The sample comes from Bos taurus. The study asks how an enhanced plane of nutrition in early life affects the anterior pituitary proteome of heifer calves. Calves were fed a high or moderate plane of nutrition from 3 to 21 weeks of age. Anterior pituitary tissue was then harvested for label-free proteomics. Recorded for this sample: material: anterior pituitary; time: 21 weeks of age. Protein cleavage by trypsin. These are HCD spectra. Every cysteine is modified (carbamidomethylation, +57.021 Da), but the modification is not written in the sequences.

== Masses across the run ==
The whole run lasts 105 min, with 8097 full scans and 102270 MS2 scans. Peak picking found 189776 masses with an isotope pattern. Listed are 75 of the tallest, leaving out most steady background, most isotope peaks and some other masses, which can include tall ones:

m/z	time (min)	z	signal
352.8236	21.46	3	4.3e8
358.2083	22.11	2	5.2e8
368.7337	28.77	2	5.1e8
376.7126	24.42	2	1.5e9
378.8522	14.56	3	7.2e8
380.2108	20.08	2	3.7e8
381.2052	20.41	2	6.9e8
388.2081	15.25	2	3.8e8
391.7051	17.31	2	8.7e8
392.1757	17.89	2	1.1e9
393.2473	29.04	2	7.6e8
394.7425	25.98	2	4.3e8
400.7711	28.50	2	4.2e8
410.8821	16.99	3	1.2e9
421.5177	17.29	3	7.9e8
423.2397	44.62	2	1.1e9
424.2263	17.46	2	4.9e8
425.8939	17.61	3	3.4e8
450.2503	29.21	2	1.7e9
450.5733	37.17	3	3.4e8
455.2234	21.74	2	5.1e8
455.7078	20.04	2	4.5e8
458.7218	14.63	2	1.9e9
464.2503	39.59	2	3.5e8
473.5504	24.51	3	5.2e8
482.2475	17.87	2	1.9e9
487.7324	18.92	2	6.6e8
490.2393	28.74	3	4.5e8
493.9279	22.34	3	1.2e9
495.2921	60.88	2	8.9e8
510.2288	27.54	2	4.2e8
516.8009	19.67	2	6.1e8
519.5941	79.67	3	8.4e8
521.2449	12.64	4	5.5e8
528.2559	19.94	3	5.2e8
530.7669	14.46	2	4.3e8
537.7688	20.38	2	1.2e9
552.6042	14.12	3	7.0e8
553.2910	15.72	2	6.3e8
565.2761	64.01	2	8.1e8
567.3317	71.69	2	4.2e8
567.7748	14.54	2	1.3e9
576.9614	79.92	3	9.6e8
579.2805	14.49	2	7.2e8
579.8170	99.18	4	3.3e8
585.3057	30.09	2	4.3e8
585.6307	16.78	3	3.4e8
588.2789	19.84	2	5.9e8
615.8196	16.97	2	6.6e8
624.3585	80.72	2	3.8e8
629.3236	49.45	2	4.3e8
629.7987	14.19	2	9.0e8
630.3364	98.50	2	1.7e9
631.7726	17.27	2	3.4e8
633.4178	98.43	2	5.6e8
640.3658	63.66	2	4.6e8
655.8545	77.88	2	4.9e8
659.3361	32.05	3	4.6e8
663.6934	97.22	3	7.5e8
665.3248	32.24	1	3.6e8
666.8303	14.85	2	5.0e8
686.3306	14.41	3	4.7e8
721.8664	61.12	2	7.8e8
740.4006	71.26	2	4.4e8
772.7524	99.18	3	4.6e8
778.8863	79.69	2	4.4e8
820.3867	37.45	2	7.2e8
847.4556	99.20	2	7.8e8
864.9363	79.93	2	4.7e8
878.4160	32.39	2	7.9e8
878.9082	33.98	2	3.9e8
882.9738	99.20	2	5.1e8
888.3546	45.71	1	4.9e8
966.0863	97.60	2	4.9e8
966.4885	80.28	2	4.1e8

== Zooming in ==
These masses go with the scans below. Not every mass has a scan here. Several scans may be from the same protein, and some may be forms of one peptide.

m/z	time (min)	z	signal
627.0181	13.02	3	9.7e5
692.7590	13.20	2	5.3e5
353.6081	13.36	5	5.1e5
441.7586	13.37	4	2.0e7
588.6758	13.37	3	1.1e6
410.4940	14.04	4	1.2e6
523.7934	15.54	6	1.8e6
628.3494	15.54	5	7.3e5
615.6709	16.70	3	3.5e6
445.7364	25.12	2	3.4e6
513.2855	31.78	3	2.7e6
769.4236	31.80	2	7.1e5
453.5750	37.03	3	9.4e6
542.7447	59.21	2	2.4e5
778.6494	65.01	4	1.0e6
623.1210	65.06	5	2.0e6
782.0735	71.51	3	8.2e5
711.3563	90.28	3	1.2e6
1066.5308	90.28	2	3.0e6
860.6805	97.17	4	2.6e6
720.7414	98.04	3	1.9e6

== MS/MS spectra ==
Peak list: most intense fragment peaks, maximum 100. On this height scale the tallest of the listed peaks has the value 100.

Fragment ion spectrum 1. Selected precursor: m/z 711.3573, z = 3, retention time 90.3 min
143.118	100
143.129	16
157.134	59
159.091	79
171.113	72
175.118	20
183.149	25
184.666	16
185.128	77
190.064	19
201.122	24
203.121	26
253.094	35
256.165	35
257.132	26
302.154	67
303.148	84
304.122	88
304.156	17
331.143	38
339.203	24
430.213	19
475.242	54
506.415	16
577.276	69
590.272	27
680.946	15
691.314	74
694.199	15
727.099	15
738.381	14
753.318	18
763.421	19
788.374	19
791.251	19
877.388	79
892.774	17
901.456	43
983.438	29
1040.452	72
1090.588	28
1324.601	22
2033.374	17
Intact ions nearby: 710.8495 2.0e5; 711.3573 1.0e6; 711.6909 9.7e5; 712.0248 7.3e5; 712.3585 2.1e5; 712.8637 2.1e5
Peak labels:
175.118: y(1) +R
475.242: y(3) +WN
590.272: y(4) +D
691.314: y(5) +T
877.388: y(6) +W
1040.452: y(7) +Y
577.276: y(8)²⁺ +L
1324.601: y(10) +GN
185.128: b(2) +AI
256.165: b(3) +A
157.134: a(2)
143.118: AV-CO internal
171.113: AV internal
339.203: PIQ internal
159.091: immonium W
Potential peptides:
  AIAVDPIQGNLYWTDWNR, 99%
From: Nidogen-2 (NID2, A7E306)

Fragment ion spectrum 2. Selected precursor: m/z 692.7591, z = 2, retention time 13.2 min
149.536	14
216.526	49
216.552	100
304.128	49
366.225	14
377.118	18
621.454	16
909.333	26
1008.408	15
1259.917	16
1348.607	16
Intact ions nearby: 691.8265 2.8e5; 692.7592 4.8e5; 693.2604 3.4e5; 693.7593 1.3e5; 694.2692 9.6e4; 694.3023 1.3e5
Peak labels:
909.333: y(7)
1008.408: y(8) +V
377.118: b(3) +CTD
Potential peptides:
  CTDVDECSENR, 60%
  something else, 40%
From: Nidogen-2 (NID2, A7E306), if the peptide is right

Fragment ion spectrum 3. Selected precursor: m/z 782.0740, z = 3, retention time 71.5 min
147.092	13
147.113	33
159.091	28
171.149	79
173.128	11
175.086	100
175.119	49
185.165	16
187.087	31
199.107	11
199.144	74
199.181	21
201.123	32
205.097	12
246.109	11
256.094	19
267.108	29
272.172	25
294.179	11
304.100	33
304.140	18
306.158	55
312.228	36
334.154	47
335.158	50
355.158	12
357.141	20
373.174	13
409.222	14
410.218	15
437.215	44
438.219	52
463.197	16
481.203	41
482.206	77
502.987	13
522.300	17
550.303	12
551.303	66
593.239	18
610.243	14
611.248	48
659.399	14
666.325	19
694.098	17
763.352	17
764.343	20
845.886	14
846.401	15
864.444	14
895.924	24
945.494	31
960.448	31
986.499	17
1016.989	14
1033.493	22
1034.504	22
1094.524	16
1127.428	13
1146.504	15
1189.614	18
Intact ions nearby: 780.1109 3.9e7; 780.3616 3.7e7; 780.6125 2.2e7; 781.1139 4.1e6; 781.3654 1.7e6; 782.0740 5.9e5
Peak labels:
147.113: y(1) +K
666.325: y(11)²⁺
895.924: y(16)²⁺
960.448: y(17)²⁺ +E
1016.989: y(18)²⁺ +I
199.144: b(2) +VV
312.228: b(3) +L
171.149: a(2)
Potential peptides:
  VVLIESLGAMETDSRPELQEK, 90%
From: Proteasome adapter and scaffold protein ECM29 (ECPAS, A0A3Q1MHX1)

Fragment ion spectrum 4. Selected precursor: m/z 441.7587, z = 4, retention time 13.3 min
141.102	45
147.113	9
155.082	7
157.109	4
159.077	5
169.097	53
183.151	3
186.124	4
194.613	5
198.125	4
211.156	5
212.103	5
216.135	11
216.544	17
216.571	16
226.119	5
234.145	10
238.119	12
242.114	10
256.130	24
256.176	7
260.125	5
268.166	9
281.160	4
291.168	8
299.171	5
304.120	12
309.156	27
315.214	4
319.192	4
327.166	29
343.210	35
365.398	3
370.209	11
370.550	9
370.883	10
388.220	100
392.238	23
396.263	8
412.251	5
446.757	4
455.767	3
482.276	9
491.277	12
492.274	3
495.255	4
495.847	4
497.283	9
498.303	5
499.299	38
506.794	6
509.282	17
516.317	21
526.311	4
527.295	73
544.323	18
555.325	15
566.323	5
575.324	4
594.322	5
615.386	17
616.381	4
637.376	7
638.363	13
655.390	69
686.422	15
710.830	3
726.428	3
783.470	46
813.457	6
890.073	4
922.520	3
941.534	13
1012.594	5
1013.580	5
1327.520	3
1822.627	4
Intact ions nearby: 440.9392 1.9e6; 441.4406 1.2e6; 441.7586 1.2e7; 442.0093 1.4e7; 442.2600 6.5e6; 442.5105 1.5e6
Peak labels:
147.113: y(1) +K
234.145: y(2) +S
291.168: y(3) +G
388.220: y(4) +P
194.613: y(4)²⁺
516.317: y(5) +K
615.386: y(6) +V
686.422: y(7) +A
783.470: y(8) +P
392.238: y(8)²⁺
941.534: y(10) +SA
1012.594: y(11) +A
506.794: y(11)²⁺
555.325: y(12)²⁺ +P
370.550: y(12)³⁺
256.176: b(2) +RV
343.210: b(3) +S
527.295: b(5) +PS
655.390: b(6) +K
455.767: b(9)²⁺ +PAS
491.277: b(10)²⁺ +A
575.324: b(12)²⁺ +PA
216.135: y(2)-H2O
370.209: y(4)-H2O
498.303: y(5)-H2O
509.282: b(5)-H2O
637.376: b(6)-H2O
638.363: b(6)-NH3
319.192: b(6)-H2O²⁺
446.757: b(9)-H2O²⁺
482.276: b(10)-H2O²⁺
566.323: b(12)-H2O²⁺
315.214: a(3)
499.299: a(5)
141.102: PA-CO internal
155.082: PG internal
159.077: AS internal
169.097: PA internal
238.119: PAS-H2O internal
242.114: PGS internal
256.130: PAS internal
268.166: PAV internal
327.166: PASA internal
396.263: PAVK internal
495.255: PASAPA internal
370.883: y(12)³⁺ isotope
Potential peptides:
  RVSPSKPASAPAVKPGSK, 99%
From: Microtubule-associated protein 4 (MAP4, P36225)

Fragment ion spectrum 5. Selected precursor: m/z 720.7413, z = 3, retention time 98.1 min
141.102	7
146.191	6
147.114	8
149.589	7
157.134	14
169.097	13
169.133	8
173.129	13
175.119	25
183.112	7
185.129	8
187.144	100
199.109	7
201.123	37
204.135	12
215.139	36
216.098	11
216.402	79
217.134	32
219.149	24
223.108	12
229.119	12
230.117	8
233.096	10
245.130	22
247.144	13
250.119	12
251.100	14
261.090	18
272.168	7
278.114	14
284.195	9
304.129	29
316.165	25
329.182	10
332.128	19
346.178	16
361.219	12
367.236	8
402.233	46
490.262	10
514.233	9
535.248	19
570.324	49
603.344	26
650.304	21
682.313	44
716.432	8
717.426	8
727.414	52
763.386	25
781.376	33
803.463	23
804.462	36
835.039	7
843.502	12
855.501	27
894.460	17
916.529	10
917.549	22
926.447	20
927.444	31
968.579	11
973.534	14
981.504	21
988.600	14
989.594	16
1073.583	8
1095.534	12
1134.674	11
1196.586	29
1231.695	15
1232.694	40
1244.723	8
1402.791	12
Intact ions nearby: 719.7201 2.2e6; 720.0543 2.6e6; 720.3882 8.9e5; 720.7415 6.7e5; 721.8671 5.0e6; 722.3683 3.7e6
Peak labels:
175.119: y(1) +R
727.414: y(6)
855.501: y(7) +K
968.579: y(8) +I
1244.723: y(10) +YL
1402.791: y(12) +AS
843.502: y(15)²⁺ +ALV
973.534: y(17)²⁺ +ME
215.139: b(2) +TL
346.178: b(3) +M
187.144: a(2)
284.195: ALV internal
332.128: MEA internal
Potential peptides:
  TLMEALVASYLIKPEVQVR, 99%
From: Proteasome adapter and scaffold protein ECM29 (ECPAS, A0A3Q1MHX1)
Probably mixed in: AHQANQLYPFAISLIESVR [z=3] - y(3) 361.219, y(4) 490.262, y(5) 603.344, y(6) 716.432, y(7) 803.463, b(8) 926.447, y(11) 1231.695

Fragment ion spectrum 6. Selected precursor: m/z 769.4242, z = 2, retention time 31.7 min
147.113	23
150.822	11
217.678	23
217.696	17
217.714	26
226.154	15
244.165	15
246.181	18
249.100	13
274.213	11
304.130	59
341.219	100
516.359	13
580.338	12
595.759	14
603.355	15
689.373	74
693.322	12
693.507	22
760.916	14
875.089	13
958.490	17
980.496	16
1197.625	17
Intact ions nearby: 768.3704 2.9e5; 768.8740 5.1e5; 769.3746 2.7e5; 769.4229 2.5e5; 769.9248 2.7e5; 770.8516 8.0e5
Peak labels:
147.113: y(1) +K
244.165: y(2) +P
341.219: y(3) +P
580.338: y(6) +PAA
226.154: b(2) +KP
958.490: b(10)
1197.625: b(13) +PAA
760.916: p-NH3²⁺
Potential peptides:
  KPMSLASGSVPAAPPK, 90%
From: Microtubule-associated protein 4 (MAP4, P36225)

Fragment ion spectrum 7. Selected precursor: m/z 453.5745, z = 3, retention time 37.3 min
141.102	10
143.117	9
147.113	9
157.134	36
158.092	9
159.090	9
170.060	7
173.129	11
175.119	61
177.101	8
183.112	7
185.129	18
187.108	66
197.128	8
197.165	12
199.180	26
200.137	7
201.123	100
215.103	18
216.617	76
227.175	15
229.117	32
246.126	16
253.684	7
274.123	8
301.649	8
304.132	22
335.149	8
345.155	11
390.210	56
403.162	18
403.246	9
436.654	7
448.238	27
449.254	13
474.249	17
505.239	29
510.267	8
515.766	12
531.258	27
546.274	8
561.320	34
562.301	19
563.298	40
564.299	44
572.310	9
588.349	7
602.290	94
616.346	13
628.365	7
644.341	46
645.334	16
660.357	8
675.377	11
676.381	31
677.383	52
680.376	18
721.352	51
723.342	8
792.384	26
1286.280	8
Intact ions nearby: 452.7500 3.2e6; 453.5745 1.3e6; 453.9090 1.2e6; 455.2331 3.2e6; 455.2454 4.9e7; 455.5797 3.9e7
Peak labels:
175.119: y(1) +R
390.210: y(4) +GTG
505.239: y(5) +D
602.290: y(6) +P
301.649: y(6)²⁺
531.258: b(4)
644.341: b(5) +I
564.299: b(10)²⁺
158.092: y(1)-NH3
616.346: a(5)
403.162: LEC internal
Potential peptides:
  KLECILPDGTGR, 99%
From: Nidogen-2 (NID2, A7E306)

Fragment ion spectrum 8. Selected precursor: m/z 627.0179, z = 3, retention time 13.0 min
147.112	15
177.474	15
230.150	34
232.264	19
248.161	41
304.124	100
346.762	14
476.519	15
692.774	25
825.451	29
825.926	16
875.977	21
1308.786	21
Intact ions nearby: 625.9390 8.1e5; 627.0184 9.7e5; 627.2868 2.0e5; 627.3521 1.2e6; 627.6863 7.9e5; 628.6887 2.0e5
Peak labels:
147.112: y(1) +K
248.161: y(2) +T
825.451: y(16)²⁺
875.977: y(17)²⁺ +T
230.150: b(2) +KT
Potential peptides:
  KTEAAAPARKPEPNAVTK, 60%
  something else, 40%
From: Microtubule-associated protein 4 (MAP4, P36225), if the peptide is right

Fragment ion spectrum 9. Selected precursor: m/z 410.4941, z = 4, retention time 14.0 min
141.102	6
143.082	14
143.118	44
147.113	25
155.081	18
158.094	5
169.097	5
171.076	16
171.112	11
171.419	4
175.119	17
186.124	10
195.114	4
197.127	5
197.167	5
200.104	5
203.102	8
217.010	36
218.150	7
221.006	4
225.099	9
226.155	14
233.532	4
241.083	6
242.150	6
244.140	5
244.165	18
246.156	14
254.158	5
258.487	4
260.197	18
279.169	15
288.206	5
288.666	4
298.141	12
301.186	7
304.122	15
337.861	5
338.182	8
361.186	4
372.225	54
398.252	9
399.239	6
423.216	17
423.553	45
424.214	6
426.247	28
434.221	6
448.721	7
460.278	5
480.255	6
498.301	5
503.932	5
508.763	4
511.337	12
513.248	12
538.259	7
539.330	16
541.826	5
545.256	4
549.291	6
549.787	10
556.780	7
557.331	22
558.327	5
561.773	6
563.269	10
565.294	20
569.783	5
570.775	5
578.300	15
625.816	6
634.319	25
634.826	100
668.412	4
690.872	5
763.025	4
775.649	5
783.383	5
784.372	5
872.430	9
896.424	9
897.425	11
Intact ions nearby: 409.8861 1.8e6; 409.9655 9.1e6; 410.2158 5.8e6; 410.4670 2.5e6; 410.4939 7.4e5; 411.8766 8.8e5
Peak labels:
147.113: y(1) +K
260.197: y(2) +I
460.278: y(4) +AE
557.331: y(5) +P
279.169: y(5)²⁺
254.158: b(2) +RP
426.247: b(4) +TA
539.330: b(5) +I
541.826: b(10)²⁺
338.182: b(3)-NH3
398.252: a(4)
511.337: a(5)
Potential peptides:
  RPTAIKTEGKPAEIK, 99%
From: Microtubule-associated protein 4 (MAP4, P36225)

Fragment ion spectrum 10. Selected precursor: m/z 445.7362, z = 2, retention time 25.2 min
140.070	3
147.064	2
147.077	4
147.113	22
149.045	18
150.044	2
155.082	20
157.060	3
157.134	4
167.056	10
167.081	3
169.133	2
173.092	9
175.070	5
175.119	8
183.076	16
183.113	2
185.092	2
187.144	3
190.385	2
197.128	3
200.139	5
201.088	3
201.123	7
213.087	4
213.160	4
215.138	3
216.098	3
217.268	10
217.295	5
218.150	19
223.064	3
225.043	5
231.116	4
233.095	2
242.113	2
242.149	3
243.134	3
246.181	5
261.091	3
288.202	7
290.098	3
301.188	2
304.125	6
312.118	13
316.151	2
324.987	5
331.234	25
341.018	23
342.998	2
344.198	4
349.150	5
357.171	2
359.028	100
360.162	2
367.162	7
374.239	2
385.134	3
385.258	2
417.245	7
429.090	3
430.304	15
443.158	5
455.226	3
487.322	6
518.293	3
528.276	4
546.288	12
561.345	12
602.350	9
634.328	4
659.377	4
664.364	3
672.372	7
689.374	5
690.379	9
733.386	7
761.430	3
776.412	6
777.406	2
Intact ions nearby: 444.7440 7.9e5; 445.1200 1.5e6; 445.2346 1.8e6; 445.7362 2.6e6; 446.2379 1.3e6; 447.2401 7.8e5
Peak labels:
147.113: y(1) +K
218.150: y(2) +A
331.234: y(3) +L
430.304: y(4) +V
561.345: y(5) +M
690.379: y(6) +E
761.430: y(7) +A
201.088: b(2) +EA
200.139: y(2)-H2O
201.123: y(2)-NH3
672.372: y(6)-H2O
183.076: b(2)-H2O
312.118: b(3)-H2O
443.158: b(4)-H2O
173.092: a(2)
344.198: MVL internal
360.162: EMV internal
Potential peptides:
  EAEMVLAK, 99%
From: Microtubule-associated protein 4 (MAP4, P36225)

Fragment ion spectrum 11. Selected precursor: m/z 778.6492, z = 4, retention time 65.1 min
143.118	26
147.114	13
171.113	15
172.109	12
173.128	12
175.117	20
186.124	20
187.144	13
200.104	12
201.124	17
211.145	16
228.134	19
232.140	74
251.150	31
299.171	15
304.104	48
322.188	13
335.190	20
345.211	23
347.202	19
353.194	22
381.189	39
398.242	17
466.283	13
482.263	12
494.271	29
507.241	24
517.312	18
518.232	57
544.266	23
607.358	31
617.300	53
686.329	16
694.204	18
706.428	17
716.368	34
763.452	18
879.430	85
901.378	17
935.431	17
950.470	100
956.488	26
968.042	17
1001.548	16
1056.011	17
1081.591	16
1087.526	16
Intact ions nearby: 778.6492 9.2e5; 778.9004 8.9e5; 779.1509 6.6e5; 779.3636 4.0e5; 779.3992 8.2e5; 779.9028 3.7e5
Peak labels:
175.117: y(1) +R
232.140: y(2) +G
518.232: y(5) +GND
617.300: y(6) +V
716.368: y(7) +V
879.430: y(8) +Y
950.470: y(9) +A
1087.526: y(10) +H
544.266: y(10)²⁺
1056.011: y(19)²⁺
381.189: b(4)
494.271: b(5) +L
607.358: b(6) +L
706.428: b(7) +V
763.452: b(8) +G
1001.548: b(10) +HT
956.488: b(18)²⁺
353.194: a(4)
251.150: HL internal
322.188: LHA internal
Potential peptides:
  VSGHLLVGHTPVHFTDVDLHAYVVGNDGR, 99%
From: Nidogen-2 (NID2, A7E306)

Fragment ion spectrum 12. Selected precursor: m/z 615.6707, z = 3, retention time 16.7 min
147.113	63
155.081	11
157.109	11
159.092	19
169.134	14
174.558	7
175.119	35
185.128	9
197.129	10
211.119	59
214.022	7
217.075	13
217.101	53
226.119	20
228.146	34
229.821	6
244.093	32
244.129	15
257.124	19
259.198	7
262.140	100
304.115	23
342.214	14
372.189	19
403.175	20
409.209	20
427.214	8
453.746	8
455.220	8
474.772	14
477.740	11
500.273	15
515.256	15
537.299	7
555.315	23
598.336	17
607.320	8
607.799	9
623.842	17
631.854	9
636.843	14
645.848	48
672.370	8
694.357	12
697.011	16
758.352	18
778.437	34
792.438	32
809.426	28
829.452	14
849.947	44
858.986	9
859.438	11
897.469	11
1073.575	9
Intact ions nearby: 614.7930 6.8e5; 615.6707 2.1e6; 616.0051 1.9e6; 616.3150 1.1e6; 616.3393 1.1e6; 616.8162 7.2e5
Peak labels:
147.113: y(1) +K
262.140: y(2) +D
555.315: y(5) +PPV
897.469: y(9)
809.426: y(16)²⁺
228.146: b(2) +AR
598.336: b(6)
792.438: b(8) +PP
474.772: b(9)²⁺ +R
645.848: b(13)²⁺
849.947: b(17)²⁺
244.129: y(2)-H2O
537.299: y(5)-H2O
211.119: b(2)-NH3
636.843: b(13)-H2O²⁺
169.134: PV-CO internal
197.129: PV internal
409.209: PPVD internal
Potential peptides:
  ARPTATPPRPSGTPPVDK, 90%
From: Microtubule-associated protein 4 (MAP4, P36225)

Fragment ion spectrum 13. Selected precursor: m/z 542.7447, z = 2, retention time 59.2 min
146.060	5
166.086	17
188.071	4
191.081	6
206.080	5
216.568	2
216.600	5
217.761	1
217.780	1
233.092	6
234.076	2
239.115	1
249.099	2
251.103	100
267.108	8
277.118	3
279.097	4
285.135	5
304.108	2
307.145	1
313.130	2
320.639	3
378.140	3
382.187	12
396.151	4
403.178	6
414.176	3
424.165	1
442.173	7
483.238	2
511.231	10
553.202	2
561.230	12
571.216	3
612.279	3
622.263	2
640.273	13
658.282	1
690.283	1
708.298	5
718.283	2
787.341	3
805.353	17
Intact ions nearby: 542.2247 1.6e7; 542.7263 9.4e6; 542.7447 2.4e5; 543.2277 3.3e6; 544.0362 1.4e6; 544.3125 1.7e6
Peak labels: no assignments
Potential peptides: unknown

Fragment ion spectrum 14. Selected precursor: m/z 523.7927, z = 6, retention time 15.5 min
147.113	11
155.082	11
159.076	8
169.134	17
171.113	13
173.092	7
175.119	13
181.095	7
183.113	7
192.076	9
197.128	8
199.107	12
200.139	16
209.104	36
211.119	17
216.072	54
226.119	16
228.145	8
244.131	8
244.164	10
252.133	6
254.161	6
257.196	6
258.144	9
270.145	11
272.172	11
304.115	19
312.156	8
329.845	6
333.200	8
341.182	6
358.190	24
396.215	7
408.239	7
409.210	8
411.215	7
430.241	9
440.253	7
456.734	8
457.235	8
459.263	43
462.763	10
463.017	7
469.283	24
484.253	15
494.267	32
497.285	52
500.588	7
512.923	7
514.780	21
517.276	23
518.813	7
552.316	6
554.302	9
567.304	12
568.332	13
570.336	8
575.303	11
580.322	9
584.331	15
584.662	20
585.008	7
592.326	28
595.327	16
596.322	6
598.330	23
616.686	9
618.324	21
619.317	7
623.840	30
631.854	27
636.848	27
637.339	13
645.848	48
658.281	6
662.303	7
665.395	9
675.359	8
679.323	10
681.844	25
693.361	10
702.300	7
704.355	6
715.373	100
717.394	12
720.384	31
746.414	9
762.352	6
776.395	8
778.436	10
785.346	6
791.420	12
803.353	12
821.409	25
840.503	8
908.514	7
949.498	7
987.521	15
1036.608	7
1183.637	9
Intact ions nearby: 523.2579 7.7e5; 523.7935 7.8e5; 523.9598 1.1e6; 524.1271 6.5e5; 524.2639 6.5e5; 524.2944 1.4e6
Relative to scan 12, this peptide measures about 1292.72 Da heavier. Recurring here: that scan's b(2), b(6) and b(13)²⁺.
Peak labels:
175.119: y(1) +R
272.172: y(2) +P
430.241: y(4) +SA
517.276: y(5) +S
618.324: y(6) +T
715.373: y(7) +P
358.190: y(7)²⁺
1183.637: y(12)
592.326: y(12)²⁺
584.331: y(17)³⁺
616.686: y(18)³⁺ +P
228.145: b(2) +AR
497.285: b(5) +PTA
598.330: b(6) +T
595.327: b(12)²⁺
645.848: b(13)²⁺ +T
254.161: y(2)-H2O
211.119: b(2)-NH3
408.239: b(4)-H2O
580.322: b(6)-H2O
514.780: b(10)-NH3²⁺
636.848: b(13)-H2O²⁺
637.339: b(13)-NH3²⁺
570.336: a(6)
226.119: TAA-H2O internal
244.131: TAA internal
252.133: PTA-H2O internal
270.145: PTA internal
312.156: PVD internal
341.182: PTAA internal
409.210: PPVD internal
440.253: PVDK internal
665.395: PPVDKK internal
584.662: y(17)³⁺ isotope
Potential peptides:
  ARPTATPPRPSGTPPVDKKPTAAKPTSSAPR, 90%
From: Microtubule-associated protein 4 (MAP4, P36225)

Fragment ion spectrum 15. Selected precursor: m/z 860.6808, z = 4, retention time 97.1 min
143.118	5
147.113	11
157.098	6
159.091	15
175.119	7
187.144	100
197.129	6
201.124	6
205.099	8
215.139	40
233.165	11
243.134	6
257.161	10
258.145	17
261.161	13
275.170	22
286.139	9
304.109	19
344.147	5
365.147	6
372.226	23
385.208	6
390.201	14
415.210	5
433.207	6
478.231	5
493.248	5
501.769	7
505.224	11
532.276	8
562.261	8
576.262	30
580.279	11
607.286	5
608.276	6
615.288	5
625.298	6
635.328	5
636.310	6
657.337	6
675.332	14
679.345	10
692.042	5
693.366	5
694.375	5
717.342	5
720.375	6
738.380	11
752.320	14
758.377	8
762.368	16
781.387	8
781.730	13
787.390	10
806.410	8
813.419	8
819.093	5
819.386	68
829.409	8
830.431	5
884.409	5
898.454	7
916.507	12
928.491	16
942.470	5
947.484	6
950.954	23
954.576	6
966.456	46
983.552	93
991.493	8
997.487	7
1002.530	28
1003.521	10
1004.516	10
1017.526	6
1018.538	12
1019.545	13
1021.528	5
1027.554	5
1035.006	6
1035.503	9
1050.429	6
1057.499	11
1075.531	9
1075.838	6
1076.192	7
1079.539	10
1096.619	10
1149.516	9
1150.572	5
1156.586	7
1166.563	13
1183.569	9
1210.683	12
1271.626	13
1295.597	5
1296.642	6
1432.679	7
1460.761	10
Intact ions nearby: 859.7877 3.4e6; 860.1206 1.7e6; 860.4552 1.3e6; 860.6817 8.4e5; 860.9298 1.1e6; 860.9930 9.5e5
Peak labels: no assignments
Potential peptides: unidentified

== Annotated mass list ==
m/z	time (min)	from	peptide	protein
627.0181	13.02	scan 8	KTEAAAPARKPEPNAVTK (uncertain)	MAP4, if the peptide is right
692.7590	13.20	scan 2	CTDVDECSENR (uncertain)	NID2, if the peptide is right
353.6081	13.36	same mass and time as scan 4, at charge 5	RVSPSKPASAPAVKPGSK	MAP4
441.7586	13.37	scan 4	RVSPSKPASAPAVKPGSK	MAP4
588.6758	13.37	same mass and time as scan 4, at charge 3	RVSPSKPASAPAVKPGSK	MAP4
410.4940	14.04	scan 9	RPTAIKTEGKPAEIK	MAP4
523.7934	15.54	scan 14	ARPTATPPRPSGTPPVDKKPTAAKPTSSAPR	MAP4
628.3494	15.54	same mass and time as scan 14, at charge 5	ARPTATPPRPSGTPPVDKKPTAAKPTSSAPR	MAP4
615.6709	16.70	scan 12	ARPTATPPRPSGTPPVDK	MAP4
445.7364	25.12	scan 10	EAEMVLAK	MAP4
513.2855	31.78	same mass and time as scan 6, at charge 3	KPMSLASGSVPAAPPK	MAP4
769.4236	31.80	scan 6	KPMSLASGSVPAAPPK	MAP4
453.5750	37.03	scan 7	KLECILPDGTGR	NID2
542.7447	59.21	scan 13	not assigned	-
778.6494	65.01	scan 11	VSGHLLVGHTPVHFTDVDLHAYVVGNDGR	NID2
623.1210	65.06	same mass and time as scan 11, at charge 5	VSGHLLVGHTPVHFTDVDLHAYVVGNDGR	NID2
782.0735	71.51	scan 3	VVLIESLGAMETDSRPELQEK	ECPAS
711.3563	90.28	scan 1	AIAVDPIQGNLYWTDWNR	NID2
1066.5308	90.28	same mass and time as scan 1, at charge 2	AIAVDPIQGNLYWTDWNR	NID2
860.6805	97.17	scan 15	not assigned	-
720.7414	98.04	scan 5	TLMEALVASYLIKPEVQVR	ECPAS

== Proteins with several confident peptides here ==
- Scans 1, 7 and 11: 3 peptides of Nidogen-2 (NID2, A7E306). These scans cover residues 545-573, 1164-1181 and 1228-1239 of its 1305 residues. Scan 2 may belong here too.
- Scans 3 and 5: 2 peptides of Proteasome adapter and scaffold protein ECM29 (ECPAS, A0A3Q1MHX1). These scans cover residues 493-511 and 1828-1848 of its 1860 residues.
- Scans 4, 6, 9, 10, 12 and 14: 6 peptides of Microtubule-associated protein 4 (MAP4, P36225). These scans cover residues 255-262, 686-701, 732-749, 780-794 and 835-865 of its 1072 residues. Scan 8 may belong here too.